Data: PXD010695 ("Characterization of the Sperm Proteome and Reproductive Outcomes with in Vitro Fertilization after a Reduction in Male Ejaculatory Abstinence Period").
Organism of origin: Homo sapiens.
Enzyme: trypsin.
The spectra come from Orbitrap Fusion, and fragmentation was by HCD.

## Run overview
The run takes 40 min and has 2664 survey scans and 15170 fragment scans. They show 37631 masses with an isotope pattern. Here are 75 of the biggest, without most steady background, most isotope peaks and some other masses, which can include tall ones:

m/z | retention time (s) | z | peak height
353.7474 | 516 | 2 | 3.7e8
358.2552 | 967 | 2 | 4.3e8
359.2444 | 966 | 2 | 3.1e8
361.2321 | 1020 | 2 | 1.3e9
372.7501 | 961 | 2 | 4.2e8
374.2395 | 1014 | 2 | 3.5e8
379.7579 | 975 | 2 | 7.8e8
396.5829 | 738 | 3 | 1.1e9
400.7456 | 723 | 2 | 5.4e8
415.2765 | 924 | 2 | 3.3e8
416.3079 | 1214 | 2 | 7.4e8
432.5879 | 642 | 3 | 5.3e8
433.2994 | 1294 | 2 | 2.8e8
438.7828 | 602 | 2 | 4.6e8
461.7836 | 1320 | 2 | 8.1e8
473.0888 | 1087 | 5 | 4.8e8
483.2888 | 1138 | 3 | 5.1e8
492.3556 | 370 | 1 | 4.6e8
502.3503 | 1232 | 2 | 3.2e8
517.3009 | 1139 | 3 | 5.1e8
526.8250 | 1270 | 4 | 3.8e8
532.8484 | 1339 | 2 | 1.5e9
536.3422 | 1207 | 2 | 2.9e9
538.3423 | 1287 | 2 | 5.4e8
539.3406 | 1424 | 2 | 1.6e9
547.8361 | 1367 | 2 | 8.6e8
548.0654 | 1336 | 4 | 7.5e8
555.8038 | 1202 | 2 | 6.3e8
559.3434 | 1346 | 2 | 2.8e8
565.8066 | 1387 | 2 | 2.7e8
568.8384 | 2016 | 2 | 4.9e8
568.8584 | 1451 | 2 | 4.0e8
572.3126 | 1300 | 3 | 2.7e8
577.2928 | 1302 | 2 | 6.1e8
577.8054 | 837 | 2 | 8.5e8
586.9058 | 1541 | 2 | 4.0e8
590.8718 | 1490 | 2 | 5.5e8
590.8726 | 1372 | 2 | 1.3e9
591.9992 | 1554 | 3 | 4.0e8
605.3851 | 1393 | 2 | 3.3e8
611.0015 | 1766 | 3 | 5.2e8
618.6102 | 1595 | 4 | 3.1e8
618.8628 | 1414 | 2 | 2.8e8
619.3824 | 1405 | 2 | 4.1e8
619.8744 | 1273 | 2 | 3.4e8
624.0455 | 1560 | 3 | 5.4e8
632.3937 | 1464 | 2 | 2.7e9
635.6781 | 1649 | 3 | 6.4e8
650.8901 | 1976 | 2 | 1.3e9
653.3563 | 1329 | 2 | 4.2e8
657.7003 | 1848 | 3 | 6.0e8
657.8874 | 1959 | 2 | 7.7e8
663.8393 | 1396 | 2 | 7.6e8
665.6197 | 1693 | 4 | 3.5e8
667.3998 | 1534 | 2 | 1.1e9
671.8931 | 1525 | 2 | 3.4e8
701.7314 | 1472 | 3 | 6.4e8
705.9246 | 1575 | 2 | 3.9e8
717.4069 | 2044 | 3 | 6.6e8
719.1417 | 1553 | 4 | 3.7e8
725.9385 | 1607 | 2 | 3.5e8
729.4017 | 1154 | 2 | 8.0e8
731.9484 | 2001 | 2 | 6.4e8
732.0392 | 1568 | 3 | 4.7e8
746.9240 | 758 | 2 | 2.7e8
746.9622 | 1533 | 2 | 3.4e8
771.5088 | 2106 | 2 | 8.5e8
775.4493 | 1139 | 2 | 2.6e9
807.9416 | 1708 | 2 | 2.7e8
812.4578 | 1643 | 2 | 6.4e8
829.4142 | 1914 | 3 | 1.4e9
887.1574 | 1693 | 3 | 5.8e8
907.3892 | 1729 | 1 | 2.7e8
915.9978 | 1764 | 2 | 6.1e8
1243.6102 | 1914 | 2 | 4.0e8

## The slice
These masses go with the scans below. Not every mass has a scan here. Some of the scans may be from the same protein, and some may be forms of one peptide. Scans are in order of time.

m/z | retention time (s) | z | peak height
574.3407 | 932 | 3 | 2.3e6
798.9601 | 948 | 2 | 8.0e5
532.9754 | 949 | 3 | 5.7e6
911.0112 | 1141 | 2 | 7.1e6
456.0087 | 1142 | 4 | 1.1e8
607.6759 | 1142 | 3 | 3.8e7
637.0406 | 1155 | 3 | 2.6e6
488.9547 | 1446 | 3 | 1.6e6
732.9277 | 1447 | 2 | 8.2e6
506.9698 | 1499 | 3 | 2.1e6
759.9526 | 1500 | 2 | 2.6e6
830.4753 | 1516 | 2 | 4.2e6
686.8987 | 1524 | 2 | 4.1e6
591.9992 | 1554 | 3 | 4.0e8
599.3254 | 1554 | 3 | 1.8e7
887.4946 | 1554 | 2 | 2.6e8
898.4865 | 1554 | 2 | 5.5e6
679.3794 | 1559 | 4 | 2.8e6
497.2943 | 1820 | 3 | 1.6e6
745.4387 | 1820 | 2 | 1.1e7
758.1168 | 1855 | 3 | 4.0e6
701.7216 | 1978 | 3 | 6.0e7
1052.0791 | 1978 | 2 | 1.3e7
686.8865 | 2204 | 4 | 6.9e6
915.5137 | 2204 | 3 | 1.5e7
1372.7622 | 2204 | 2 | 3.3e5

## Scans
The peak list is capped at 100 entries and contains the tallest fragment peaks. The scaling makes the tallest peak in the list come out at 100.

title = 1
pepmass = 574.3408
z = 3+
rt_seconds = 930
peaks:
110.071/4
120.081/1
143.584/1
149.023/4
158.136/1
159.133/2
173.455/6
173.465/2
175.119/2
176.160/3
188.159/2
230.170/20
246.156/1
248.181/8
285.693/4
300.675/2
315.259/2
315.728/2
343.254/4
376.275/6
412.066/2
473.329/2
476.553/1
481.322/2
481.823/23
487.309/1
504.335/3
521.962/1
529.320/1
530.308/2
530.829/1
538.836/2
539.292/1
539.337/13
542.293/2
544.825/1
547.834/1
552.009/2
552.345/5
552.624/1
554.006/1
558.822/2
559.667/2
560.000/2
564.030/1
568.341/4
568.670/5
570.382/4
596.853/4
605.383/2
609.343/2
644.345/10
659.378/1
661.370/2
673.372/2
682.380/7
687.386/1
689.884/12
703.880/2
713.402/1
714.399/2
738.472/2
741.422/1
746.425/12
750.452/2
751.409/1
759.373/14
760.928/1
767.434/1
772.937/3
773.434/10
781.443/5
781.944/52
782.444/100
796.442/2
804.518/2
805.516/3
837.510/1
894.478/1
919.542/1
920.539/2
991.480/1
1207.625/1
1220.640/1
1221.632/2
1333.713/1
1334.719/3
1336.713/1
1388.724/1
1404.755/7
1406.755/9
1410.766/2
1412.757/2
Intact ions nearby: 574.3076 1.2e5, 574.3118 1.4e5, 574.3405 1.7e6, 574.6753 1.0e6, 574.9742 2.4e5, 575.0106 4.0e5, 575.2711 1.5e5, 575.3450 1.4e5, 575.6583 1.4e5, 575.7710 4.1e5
Identified fragments:
481.823 y4^2
230.170 cleaved tag
759.373 b5
539.337 y5^2
689.884 y8^2
644.345 b4
376.275 y1
568.670 precursor-NH3^3
568.341 precursor-H2O^3
343.254 b1
596.853 y6^2
504.335 y2
315.259 a1
558.822 b6^2
673.372 b8^2
609.343 b7^2
605.383 y3
661.370 y7^2
530.829 y5-NH3^2
487.309 y2-NH3
529.320 b3
Candidate: [+229.1629]-LGEDDK[+229.1629]TQK[+229.1629], 99%
From: STE20-like serine/threonine-protein kinase (SLK, Q9H2G2)

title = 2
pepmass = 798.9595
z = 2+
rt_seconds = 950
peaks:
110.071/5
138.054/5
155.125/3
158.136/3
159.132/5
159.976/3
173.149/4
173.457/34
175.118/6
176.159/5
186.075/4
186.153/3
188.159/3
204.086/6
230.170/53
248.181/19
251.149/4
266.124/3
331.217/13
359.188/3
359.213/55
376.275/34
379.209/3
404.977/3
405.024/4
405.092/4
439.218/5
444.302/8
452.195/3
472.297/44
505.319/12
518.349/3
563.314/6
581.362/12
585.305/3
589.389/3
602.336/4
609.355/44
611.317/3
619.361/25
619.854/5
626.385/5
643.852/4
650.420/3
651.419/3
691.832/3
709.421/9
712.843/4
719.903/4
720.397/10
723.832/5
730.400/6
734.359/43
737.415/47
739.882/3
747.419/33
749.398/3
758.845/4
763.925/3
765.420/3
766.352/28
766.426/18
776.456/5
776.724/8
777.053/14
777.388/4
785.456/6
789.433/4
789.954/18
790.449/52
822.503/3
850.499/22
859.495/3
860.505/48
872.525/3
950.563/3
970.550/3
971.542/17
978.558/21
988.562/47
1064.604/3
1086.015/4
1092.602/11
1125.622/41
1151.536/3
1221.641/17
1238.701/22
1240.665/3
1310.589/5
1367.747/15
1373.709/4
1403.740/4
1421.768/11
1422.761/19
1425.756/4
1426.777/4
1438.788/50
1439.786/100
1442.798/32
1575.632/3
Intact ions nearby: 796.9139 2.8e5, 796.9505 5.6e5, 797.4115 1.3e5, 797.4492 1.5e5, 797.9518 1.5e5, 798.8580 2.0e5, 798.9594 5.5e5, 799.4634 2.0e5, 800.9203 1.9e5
Identified fragments:
359.213 b1
230.170 cleaved tag
790.449 precursor-NH3^2
860.505 y5
988.562 y6
737.415 b4
472.297 b2
609.355 b3
1125.622 y7
376.275 y1
747.419 y4
619.361 y3
1238.701 y8
850.499 b5
978.558 b6
789.954 precursor-H2O^2
971.542 y6-NH3
1221.641 b8
331.217 a1
505.319 y2
581.362 a3
1092.602 b7
709.421 a4
444.302 a2
563.314 y7^2
730.400 y4-NH3
110.071 immonium H
619.854 y8^2
602.336 y3-NH3
251.149 int. LH
1064.604 a7
822.503 a5
266.124 int. HQ
970.550 y6-H2O
379.209 int. LHQ
950.563 a6
Candidate: [+229.1629]-ELHQLQNEK[+229.1629], 99%
From: STE20-like serine/threonine-protein kinase (SLK, Q9H2G2)

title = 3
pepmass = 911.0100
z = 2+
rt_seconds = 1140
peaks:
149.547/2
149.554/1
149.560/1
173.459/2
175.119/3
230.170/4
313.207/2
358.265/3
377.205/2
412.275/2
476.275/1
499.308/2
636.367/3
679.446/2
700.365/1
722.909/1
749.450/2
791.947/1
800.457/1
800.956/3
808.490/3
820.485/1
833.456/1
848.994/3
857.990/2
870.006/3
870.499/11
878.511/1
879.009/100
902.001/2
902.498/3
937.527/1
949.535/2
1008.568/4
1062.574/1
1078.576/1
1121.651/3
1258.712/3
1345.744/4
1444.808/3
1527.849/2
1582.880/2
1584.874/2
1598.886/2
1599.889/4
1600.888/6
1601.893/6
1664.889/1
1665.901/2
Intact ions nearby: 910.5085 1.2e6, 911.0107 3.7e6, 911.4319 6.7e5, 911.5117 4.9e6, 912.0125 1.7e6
Identified fragments:
879.009 precursor-CH4SO^2
230.170 cleaved tag
1008.568 y6
1345.744 y9
1444.808 y10
902.498 precursor-NH3^2
1121.651 y7
1258.712 y8
175.119 y1
636.367 b4-CH4SO
808.490 y4
499.308 b3-CH4SO
679.446 y3
412.275 b2-CH4SO
749.450 b5-CH4SO
377.205 b1
949.535 b7-CH4SO
902.001 precursor-H2O^2
722.909 y10^2
1078.576 b8-CH4SO
820.485 b6-CH4SO
700.365 b4
937.527 y5
476.275 b2
Candidate: [+229.1629]-M[+15.9949]VSHLAEEFK[+229.1629]R, 99%
From: Heat shock-related 70 kDa protein 2 (HSPA2, P54652)

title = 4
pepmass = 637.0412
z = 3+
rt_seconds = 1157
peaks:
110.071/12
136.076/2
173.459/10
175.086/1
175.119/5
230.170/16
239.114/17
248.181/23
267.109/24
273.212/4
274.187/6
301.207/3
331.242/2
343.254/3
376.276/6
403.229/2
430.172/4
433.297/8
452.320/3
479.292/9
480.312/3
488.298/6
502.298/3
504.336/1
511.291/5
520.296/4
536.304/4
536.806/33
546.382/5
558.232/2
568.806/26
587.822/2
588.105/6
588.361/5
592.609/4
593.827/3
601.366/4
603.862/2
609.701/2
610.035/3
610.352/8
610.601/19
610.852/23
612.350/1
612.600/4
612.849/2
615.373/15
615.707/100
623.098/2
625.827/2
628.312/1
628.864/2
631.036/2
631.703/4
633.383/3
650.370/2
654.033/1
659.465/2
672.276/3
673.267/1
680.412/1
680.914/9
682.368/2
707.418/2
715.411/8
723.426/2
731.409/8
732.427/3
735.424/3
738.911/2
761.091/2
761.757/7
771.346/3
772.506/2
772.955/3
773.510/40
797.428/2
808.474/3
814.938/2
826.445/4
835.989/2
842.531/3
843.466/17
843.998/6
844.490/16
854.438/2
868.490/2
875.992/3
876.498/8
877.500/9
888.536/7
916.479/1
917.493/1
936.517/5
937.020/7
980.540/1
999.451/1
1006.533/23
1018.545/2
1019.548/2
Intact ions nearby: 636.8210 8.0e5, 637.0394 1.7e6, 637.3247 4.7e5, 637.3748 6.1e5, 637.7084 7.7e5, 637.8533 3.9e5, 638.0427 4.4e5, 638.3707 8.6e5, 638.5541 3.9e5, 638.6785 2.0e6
Identified fragments:
615.707 precursor-CH4SO^3
773.510 y5
568.806 b6^2
230.170 cleaved tag
680.914 y8^2
433.297 y2
888.536 y6
376.276 y1
511.291 b5^2
546.382 y3
273.212 a1
301.207 b1
659.465 y4
738.911 b9^2
625.827 b7^2
631.036 precursor-H2O^3
682.368 b8^2
Candidate: [+229.1629]-AM[+15.9949]TK[+229.1629]DN[+0.9840]NLLGK[+229.1629], 95%
From: Heat shock-related 70 kDa protein 2 (HSPA2, P54652) (or a close relative)

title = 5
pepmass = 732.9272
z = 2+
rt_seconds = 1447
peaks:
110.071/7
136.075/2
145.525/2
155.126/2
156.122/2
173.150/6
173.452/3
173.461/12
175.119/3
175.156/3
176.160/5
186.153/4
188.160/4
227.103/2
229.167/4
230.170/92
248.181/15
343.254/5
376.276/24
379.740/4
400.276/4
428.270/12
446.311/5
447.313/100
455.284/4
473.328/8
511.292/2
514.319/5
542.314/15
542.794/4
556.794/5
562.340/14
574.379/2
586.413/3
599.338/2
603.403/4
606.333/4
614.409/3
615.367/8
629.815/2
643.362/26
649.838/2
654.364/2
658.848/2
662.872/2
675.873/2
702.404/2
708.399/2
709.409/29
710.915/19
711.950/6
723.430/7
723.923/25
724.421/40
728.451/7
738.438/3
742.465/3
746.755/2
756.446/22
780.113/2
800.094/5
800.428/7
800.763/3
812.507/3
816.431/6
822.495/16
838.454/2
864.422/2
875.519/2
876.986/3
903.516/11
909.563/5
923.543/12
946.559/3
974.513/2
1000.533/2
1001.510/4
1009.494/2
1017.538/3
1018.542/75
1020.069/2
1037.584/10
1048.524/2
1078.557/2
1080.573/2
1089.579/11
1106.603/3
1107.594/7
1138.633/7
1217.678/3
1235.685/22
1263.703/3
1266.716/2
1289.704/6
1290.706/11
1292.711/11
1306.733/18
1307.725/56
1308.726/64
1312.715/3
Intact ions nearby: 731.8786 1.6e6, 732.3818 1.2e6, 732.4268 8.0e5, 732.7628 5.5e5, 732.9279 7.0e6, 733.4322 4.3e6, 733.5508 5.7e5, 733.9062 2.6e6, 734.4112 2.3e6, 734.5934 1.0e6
Identified fragments:
447.313 y2
230.170 cleaved tag
1018.542 b7
724.421 precursor-NH3^2
709.409 y4
643.362 b4
723.923 precursor-H2O^2
376.276 y1
756.446 b5
822.495 y5
542.314 b3
562.340 y3
923.543 y6
428.270 b2
1089.579 b8
903.516 b6
1037.584 y7
615.367 a4
1138.633 y8
728.451 a5
514.319 a3
400.276 a2
1001.510 b7-NH3
738.438 b5-H2O
875.519 a6
1000.533 b7-H2O
Candidate: [+229.1629]-PTNTIFDAK[+229.1629], 99%
From: Heat shock-related 70 kDa protein 2 (HSPA2, P54652)

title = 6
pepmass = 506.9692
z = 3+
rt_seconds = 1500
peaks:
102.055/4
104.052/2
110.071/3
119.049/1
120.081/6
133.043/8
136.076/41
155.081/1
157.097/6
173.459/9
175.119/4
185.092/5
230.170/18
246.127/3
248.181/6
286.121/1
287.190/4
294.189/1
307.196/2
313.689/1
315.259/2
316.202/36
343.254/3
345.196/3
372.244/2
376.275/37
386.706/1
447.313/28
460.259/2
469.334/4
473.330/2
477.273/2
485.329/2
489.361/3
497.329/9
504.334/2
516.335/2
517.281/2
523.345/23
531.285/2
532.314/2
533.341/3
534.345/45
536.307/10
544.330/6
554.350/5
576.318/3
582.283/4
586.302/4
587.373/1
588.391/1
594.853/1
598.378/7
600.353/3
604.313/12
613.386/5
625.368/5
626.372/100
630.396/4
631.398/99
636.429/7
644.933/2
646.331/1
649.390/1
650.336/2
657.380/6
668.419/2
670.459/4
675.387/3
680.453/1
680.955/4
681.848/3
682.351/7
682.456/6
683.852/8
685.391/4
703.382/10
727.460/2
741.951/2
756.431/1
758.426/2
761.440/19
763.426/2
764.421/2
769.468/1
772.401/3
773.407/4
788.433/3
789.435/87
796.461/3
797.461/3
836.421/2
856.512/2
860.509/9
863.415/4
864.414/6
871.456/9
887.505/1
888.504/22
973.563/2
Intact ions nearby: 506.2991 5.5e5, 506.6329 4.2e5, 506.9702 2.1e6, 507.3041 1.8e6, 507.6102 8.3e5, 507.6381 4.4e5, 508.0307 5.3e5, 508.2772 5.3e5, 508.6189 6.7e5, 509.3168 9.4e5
Identified fragments:
626.372 b4
631.398 y4
789.435 b5
534.345 y3
136.076 immonium Y
376.275 y1
316.202 y4^2
447.313 y2
888.504 b6
761.440 a5
230.170 cleaved tag
497.329 b3
860.509 a6
598.378 a4
157.097 int. PS-CO
185.092 int. PS
613.386 y4-H2O
469.334 a3
102.055 immonium E
287.190 b1
516.335 y3-H2O
307.196 y4-H2O^2
Candidate: [+229.1629]-GPLEYVPSAK[+229.1629], 99%
From: Major vault protein (MVP, Q14764)
Apparently also in the isolation window: [+229.1629]-LGPGMADIC[+57.0215]K[+229.1629], 3+, precursor 507.29. Ions: y2 536.307, b4 554.350, y3 649.390, b5 685.391, b6 756.431, y4 764.421, b7 871.456

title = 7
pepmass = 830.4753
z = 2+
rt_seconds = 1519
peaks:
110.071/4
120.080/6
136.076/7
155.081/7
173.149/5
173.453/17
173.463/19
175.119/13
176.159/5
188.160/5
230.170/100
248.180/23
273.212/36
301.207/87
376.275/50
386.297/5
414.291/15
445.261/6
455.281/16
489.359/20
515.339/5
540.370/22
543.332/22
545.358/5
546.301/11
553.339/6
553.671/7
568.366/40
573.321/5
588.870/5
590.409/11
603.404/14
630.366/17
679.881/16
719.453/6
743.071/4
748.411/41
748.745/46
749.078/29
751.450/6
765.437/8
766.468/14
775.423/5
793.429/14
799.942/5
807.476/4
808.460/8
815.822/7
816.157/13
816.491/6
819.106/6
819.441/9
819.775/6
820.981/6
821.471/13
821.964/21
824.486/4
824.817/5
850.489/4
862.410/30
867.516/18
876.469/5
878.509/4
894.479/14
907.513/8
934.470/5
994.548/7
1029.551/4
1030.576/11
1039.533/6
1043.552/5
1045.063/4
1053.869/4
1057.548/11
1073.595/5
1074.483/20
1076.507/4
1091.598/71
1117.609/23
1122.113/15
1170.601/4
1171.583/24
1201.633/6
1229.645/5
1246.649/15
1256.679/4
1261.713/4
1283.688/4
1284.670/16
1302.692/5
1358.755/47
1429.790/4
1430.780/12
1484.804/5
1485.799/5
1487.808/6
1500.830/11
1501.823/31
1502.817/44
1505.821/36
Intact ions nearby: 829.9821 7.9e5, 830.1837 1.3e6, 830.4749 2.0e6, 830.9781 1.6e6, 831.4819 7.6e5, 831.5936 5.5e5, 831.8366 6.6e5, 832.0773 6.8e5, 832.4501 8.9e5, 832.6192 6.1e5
Identified fragments:
230.170 cleaved tag
301.207 b1
376.275 y1
273.212 a1
1171.583 b8
1117.609 y7
543.332 b3
821.964 precursor-NH3^2
489.359 y2
867.516 y5
630.366 b4
1284.670 b9
1246.649 y8
414.291 b2
766.468 y4
603.404 y3
894.479 b6
793.429 b5
821.471 precursor-H2O^2
1057.548 b7
1030.576 y6
765.437 a5
136.076 immonium Y
1039.533 b7-H2O
515.339 a3
386.297 a2
775.423 b5-H2O
876.469 b6-H2O
850.489 y5-NH3
1029.551 a7
1256.679 a9
Candidate: [+229.1629]-ALESYTYNIK[+229.1629], 99%
From: Heat shock-related 70 kDa protein 2 (HSPA2, P54652)

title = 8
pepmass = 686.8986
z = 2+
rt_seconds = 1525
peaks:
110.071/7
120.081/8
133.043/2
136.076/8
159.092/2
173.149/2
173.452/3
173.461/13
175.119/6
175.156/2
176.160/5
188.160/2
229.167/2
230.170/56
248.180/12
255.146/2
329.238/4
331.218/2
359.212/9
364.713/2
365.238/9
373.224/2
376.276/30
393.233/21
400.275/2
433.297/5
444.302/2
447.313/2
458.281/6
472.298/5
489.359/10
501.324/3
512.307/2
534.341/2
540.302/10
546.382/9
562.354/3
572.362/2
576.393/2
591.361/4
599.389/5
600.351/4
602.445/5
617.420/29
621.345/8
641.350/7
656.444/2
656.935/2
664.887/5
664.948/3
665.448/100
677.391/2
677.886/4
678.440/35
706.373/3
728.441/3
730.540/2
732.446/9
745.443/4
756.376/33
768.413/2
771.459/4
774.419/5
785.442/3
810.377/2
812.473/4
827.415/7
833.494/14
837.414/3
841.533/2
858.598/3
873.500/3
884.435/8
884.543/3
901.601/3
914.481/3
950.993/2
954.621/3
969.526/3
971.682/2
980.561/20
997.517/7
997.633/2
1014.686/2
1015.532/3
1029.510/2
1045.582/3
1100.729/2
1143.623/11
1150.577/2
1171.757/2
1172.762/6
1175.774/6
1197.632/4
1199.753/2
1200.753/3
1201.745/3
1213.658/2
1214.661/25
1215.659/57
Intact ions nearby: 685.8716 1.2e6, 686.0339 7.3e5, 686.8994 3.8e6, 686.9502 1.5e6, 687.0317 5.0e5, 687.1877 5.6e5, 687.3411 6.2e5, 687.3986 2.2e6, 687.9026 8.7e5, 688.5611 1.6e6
Identified fragments:
230.170 cleaved tag
756.376 b4
376.276 y1
617.420 y4
393.233 b1
980.561 y7
833.494 y6
540.302 b2
489.359 y2
732.446 y5
365.238 a1
546.382 y3
884.435 b6
120.081 immonium F
136.076 immonium Y
997.517 b7
641.350 b3
827.415 b5
677.886 precursor-H2O^2
969.526 a7
512.307 a2
Candidate: [+229.1629]-YFTDAGLK[+229.1629], 99%
From: eIF5-mimic protein 1 (BZW2, Q9Y6E2)

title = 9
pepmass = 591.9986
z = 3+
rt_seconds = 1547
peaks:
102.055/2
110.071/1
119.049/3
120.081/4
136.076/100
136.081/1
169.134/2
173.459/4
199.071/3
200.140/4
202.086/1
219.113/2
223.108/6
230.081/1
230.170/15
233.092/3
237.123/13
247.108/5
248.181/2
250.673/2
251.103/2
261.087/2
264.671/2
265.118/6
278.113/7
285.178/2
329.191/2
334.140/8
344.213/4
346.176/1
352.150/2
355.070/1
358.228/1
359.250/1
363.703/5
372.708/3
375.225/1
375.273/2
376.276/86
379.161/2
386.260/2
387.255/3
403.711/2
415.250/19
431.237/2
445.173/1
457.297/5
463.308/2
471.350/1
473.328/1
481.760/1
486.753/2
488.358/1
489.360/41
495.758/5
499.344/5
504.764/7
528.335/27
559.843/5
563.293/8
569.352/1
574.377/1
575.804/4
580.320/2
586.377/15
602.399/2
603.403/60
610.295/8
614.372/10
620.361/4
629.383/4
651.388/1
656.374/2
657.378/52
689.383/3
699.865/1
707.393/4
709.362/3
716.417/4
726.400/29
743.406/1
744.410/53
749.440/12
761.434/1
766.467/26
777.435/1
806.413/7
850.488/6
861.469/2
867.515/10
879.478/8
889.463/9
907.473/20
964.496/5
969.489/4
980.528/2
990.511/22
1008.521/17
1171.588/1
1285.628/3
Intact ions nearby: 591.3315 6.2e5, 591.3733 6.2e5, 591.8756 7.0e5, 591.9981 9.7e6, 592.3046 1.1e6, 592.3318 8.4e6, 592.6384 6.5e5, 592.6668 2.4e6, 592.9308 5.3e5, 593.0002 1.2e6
Relative to scan 7, this peptide measures about 114.04 Da heavier. Recurring here: that scan's y1, y2, y3, y4 and y5. Moved by the same mass: scan 7's b1 to 415.250 (b2 here), b2 to 528.335 (b3 here), b3 to 657.378 (b4 here), b4 to 744.410 (b5 here), b5 to 907.473 (b6 here).
Identified fragments:
136.076 immonium Y
376.276 y1
603.403 y3
744.410 b5
657.378 b4
489.360 y2
726.400 b5-H2O
528.335 b3
766.467 y4
990.511 b7-H2O
907.473 b6
415.250 b2
1008.521 b7
230.170 cleaved tag
586.377 y3-NH3
237.123 int. YT-CO
749.440 y4-NH3
867.515 y5
889.463 b6-H2O
334.140 int. SYT-H2O
879.478 a6
278.113 int. YN
850.488 y5-NH3
265.118 int. YT
223.108 int. SY-CO
247.108 int. YT-H2O
344.213 b1
716.417 a5
629.383 a4
387.255 a2
1285.628 b9
233.092 int. SY-H2O
379.161 int. TYN
102.055 immonium E
352.150 int. SYT
251.103 int. SY
980.528 a7
471.350 y2-H2O
359.250 y1-NH3
1171.588 b8
375.225 y4-NH3^2
Candidate: [+229.1629]-NALESYTYNIK[+229.1629], 99%
From: Heat shock-related 70 kDa protein 2 (HSPA2, P54652)

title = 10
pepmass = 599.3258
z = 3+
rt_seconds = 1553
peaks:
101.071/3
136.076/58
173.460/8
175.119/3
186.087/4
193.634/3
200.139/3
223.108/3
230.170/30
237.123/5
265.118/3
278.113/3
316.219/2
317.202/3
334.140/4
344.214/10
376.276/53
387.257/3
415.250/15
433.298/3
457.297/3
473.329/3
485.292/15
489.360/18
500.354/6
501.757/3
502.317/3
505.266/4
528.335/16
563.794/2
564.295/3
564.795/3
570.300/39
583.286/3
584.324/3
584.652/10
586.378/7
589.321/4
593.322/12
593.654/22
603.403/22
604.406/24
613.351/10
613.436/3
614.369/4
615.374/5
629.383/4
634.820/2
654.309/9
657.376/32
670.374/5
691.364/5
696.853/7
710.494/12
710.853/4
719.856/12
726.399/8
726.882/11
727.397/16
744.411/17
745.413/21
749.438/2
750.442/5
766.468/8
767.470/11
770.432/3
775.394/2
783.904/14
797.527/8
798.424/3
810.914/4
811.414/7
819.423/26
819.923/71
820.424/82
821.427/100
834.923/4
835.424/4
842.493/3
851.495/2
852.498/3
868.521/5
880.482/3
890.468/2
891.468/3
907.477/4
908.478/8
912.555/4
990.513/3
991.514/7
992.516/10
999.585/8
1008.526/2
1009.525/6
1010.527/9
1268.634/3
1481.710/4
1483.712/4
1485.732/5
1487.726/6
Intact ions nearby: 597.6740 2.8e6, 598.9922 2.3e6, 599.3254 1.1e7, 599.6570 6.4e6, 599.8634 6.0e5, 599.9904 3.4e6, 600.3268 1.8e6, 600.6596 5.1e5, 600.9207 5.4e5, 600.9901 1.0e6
Identified fragments: none made
Candidate: no confident match

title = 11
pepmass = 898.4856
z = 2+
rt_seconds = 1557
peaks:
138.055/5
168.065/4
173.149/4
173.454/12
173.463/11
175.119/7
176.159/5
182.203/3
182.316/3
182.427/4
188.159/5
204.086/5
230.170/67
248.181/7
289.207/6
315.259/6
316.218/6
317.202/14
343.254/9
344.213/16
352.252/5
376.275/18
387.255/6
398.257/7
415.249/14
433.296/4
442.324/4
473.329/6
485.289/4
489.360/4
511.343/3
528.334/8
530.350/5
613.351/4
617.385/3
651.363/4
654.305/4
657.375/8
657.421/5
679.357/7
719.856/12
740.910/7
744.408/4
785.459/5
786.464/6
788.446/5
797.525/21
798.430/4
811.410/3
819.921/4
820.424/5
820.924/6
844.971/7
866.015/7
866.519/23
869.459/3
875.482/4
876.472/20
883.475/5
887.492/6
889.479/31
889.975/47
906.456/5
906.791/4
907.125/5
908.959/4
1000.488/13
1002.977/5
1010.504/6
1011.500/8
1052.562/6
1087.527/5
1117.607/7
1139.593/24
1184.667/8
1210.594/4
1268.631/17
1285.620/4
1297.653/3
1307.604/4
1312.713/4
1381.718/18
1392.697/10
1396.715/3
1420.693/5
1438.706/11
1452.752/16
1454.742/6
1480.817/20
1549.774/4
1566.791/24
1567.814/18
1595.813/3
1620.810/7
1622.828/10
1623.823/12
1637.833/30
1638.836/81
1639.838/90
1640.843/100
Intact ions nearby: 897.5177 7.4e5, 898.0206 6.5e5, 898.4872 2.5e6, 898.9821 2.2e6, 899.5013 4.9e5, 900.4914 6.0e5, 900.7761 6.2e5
Identified fragments: none made
Candidate: unassigned

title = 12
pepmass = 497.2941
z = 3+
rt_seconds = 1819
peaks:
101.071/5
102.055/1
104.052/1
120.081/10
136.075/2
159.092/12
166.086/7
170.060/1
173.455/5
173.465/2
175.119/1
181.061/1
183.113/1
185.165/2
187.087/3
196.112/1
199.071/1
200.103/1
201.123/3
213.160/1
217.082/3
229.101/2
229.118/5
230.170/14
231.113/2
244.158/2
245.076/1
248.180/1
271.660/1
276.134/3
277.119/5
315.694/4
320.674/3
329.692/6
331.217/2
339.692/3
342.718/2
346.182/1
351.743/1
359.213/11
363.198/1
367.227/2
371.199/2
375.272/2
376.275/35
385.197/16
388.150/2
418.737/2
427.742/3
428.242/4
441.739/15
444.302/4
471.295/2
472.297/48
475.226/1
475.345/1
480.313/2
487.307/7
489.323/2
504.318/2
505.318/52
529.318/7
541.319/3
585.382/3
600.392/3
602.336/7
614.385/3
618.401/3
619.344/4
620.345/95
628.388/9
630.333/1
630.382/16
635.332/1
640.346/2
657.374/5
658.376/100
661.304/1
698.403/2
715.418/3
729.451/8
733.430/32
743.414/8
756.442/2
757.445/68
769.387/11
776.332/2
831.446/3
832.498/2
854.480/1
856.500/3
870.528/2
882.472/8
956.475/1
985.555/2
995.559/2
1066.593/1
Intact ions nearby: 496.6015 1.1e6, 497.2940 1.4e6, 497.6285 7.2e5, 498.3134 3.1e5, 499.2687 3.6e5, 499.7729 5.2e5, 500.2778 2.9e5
Identified fragments:
658.376 b3
620.345 y3
757.445 b4
505.318 y2
472.297 b2
376.275 y1
733.430 y4
630.382 a3
230.170 cleaved tag
159.092 immonium W
359.213 b1
729.451 a4
487.307 y2-H2O
602.336 y3-H2O
229.118 int. ID
444.302 a2
217.082 int. DE-CO
201.123 int. ID-CO
715.418 y4-H2O
185.165 int. VI-CO
870.528 b5
244.158 y2-H2O^2
832.498 y5
331.217 a1
985.555 b6
245.076 int. DE
102.055 immonium E
213.160 int. VI
Candidate: [+229.1629]-ELWVIDEK[+229.1629], 99%
From: Electron transfer flavoprotein-ubiquinone oxidoreductase, mitochondrial (ETFDH, Q16134)

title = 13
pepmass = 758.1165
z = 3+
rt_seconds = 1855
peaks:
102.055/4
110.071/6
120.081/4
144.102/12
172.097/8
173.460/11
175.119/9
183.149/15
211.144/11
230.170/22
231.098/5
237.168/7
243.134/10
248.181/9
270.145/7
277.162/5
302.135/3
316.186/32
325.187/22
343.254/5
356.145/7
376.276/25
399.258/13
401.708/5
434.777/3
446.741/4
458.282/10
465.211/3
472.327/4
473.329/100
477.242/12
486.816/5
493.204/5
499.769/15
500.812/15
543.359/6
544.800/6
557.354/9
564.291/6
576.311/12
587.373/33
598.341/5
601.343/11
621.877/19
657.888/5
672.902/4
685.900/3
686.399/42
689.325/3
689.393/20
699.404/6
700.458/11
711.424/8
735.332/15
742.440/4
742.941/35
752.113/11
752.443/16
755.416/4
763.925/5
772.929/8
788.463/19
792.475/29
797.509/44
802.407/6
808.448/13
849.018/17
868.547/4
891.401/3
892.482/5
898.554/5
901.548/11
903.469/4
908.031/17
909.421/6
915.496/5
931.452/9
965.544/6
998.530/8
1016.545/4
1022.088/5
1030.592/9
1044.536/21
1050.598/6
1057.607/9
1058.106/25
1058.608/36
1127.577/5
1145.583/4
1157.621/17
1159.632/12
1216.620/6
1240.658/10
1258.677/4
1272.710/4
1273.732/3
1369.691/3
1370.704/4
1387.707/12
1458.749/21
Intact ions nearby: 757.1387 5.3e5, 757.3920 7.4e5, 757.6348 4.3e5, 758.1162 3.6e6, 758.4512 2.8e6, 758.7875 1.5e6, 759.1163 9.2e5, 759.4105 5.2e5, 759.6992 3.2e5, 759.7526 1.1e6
Identified fragments:
686.399 b8^2
742.941 b9^2
792.475 b10^2
230.170 cleaved tag
689.393 y7
621.877 b7^2
788.463 y8
908.031 y15^2
849.018 b11^2
752.443 precursor-NH3^3
500.812 b5^2
1159.632 y11
576.311 y6
477.242 y5
901.548 y9
752.113 precursor-H2O^3
458.282 b2
1030.592 y10
175.119 y1
557.354 b6^2
965.544 y16^2
898.554 b12^2
343.254 b1
102.055 immonium E
1272.710 y12
Candidate: [+229.1629]-LDK[+229.1629]GQIQ[+0.9840]EIVLVGGSTR, 99%
From: Heat shock-related 70 kDa protein 2 (HSPA2, P54652)

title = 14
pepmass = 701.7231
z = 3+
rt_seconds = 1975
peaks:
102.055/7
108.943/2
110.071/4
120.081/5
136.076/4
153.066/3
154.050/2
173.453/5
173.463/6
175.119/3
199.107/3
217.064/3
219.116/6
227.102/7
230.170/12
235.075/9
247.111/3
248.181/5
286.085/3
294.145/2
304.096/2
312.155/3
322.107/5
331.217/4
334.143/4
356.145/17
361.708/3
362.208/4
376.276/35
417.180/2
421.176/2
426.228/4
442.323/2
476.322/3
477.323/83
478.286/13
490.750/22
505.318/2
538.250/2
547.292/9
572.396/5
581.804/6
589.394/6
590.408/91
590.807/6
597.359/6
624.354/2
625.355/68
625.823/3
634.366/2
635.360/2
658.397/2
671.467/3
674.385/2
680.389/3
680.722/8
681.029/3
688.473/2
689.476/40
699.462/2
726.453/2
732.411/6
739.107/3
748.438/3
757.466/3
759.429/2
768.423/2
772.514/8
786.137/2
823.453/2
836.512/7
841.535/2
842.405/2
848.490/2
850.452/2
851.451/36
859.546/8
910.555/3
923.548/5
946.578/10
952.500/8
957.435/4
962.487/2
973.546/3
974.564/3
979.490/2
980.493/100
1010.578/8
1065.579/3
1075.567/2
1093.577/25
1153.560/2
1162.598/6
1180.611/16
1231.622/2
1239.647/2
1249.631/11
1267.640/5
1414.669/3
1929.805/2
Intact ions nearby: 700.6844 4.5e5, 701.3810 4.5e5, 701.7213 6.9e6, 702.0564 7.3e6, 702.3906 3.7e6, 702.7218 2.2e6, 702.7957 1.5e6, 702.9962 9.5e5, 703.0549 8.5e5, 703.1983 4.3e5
Identified fragments:
980.493 b6
590.408 y3
477.323 y2
625.355 b3
689.476 y4
851.451 b5
376.276 y1
1093.577 b7
356.145 int. PEE
1180.611 b8
478.286 b2
230.170 cleaved tag
1249.631 b9-H2O
946.578 y7-CH4SO
235.075 int. SM[+15.9949]
952.500 a6
772.514 y5-CH4SO
859.546 y6-CH4SO
1010.578 y7
227.102 int. PE
102.055 immonium E
836.512 y5
597.359 a3
219.116 int. M[+15.9949]V-CO
1162.598 b8-H2O
923.548 y6
1267.640 b9
120.081 immonium F
572.396 y3-H2O
322.107 int. SSM[+15.9949]
334.143 int. SM[+15.9949]V
331.217 b1
1414.669 b10
1065.579 a7
671.467 y4-H2O
247.111 int. M[+15.9949]V
680.389 precursor-CH4SO^3
217.064 int. SM[+15.9949]-H2O
199.107 int. PE-CO
823.453 a5
304.096 int. SSM[+15.9949]-H2O
962.487 b6-H2O
421.176 int. SSM[+15.9949]V
1239.647 a9
1075.567 b7-H2O
Candidate: [+229.1629]-TFFPEEISSM[+15.9949]VLTK[+229.1629], 99%
From: Heat shock-related 70 kDa protein 2 (HSPA2, P54652)

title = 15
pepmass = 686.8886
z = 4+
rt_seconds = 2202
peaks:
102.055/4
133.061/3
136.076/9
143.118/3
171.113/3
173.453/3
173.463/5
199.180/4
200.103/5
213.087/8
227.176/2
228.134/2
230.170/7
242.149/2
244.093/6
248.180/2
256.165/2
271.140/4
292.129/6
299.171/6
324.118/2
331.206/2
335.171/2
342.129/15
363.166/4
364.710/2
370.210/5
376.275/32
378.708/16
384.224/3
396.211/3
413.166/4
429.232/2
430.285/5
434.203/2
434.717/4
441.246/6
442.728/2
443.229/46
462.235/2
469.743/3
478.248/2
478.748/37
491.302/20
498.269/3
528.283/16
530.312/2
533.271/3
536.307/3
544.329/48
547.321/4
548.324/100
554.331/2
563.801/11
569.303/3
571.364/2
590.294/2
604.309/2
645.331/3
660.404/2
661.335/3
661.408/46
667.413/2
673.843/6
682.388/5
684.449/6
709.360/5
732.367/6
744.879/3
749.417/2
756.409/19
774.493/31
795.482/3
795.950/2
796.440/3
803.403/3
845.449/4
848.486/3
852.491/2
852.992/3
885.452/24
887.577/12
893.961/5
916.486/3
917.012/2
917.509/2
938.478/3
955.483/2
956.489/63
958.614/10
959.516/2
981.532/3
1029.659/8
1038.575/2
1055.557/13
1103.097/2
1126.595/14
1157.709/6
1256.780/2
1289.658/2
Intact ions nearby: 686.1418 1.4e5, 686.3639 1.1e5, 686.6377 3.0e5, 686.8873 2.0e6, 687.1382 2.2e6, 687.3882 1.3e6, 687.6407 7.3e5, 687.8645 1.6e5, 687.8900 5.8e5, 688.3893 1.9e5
Identified fragments:
548.324 y3
956.489 b7
544.329 b3
661.408 y4
376.275 y1
774.493 y5
885.452 b6
491.302 y2
756.409 b5
342.129 int. PDE
1126.595 b9
1055.557 b8
887.577 y6
958.614 y7
136.076 immonium Y
1029.659 y8
213.087 int. PD
230.170 cleaved tag
1157.709 y9
299.171 int. AVQ
292.129 int. AYG
682.388 precursor-H2O^4
370.210 int. AAVQ
200.103 int. QA
430.285 b2
413.166 int. PDEA
363.166 int. AYGA
271.140 int. QAA
102.055 immonium E
199.180 int. IL-CO
384.224 int. QAAI
938.478 b7-H2O
171.113 int. AV
143.118 int. AV-CO
227.176 int. IL
1256.780 y10
331.206 y4^2
242.149 int. AVA
324.118 int. PDE-H2O
530.312 y3-H2O
228.134 int. IN
1289.658 b10
256.165 int. AAI
Candidate: [+229.1629]-SINPDEAVAYGAAVQAAILIGDK[+229.1629], 99%
From: Heat shock-related 70 kDa protein 2 (HSPA2, P54652)

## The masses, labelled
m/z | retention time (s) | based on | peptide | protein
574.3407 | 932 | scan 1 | [+229.1629]-LGEDDK[+229.1629]TQK[+229.1629] | SLK
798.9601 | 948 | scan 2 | [+229.1629]-ELHQLQNEK[+229.1629] | SLK
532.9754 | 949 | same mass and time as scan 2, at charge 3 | [+229.1629]-ELHQLQNEK[+229.1629] | SLK
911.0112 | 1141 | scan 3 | [+229.1629]-M[+15.9949]VSHLAEEFK[+229.1629]R | HSPA2
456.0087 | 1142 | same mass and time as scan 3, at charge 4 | [+229.1629]-M[+15.9949]VSHLAEEFK[+229.1629]R | HSPA2
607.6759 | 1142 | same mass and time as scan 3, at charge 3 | [+229.1629]-M[+15.9949]VSHLAEEFK[+229.1629]R | HSPA2
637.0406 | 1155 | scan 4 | [+229.1629]-AM[+15.9949]TK[+229.1629]DN[+0.9840]NLLGK[+229.1629] | HSPA2 (or a close relative)
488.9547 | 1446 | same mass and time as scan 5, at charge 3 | [+229.1629]-PTNTIFDAK[+229.1629] | HSPA2
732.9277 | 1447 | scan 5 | [+229.1629]-PTNTIFDAK[+229.1629] | HSPA2
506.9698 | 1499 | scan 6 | [+229.1629]-GPLEYVPSAK[+229.1629] | MVP
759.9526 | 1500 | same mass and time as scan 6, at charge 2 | [+229.1629]-GPLEYVPSAK[+229.1629] | MVP
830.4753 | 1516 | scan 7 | [+229.1629]-ALESYTYNIK[+229.1629] | HSPA2
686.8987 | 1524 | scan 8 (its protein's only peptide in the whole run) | [+229.1629]-YFTDAGLK[+229.1629] | BZW2 (rests on one peptide)
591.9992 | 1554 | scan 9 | [+229.1629]-NALESYTYNIK[+229.1629] | HSPA2
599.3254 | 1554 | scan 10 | unlabelled | -
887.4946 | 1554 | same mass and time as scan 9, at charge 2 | [+229.1629]-NALESYTYNIK[+229.1629] | HSPA2
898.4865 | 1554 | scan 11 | unlabelled | -
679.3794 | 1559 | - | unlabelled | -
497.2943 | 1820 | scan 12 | [+229.1629]-ELWVIDEK[+229.1629] | ETFDH
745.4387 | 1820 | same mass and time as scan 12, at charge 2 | [+229.1629]-ELWVIDEK[+229.1629] | ETFDH
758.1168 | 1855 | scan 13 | [+229.1629]-LDK[+229.1629]GQIQ[+0.9840]EIVLVGGSTR | HSPA2
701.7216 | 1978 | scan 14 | [+229.1629]-TFFPEEISSM[+15.9949]VLTK[+229.1629] | HSPA2
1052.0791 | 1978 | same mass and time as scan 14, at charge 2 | [+229.1629]-TFFPEEISSM[+15.9949]VLTK[+229.1629] | HSPA2
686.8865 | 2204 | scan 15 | [+229.1629]-SINPDEAVAYGAAVQAAILIGDK[+229.1629] | HSPA2
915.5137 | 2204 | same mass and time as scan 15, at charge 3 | [+229.1629]-SINPDEAVAYGAAVQAAILIGDK[+229.1629] | HSPA2
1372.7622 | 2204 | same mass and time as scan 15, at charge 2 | [+229.1629]-SINPDEAVAYGAAVQAAILIGDK[+229.1629] | HSPA2

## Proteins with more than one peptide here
- Scans 1 and 2: 2 peptides of STE20-like serine/threonine-protein kinase (SLK, Q9H2G2). These scans cover residues 531-539 and 1144-1152 of its 1235 residues.
- Scans 3, 4, 5, 7, 9, 13, 14 and 15: 8 peptides of Heat shock-related 70 kDa protein 2 (HSPA2, P54652). These scans cover residues 64-72, 114-127, 240-250, 329-345, 365-387, 451-461 and 543-553 of its 639 residues. 1 of the peptides could also come from a close relative.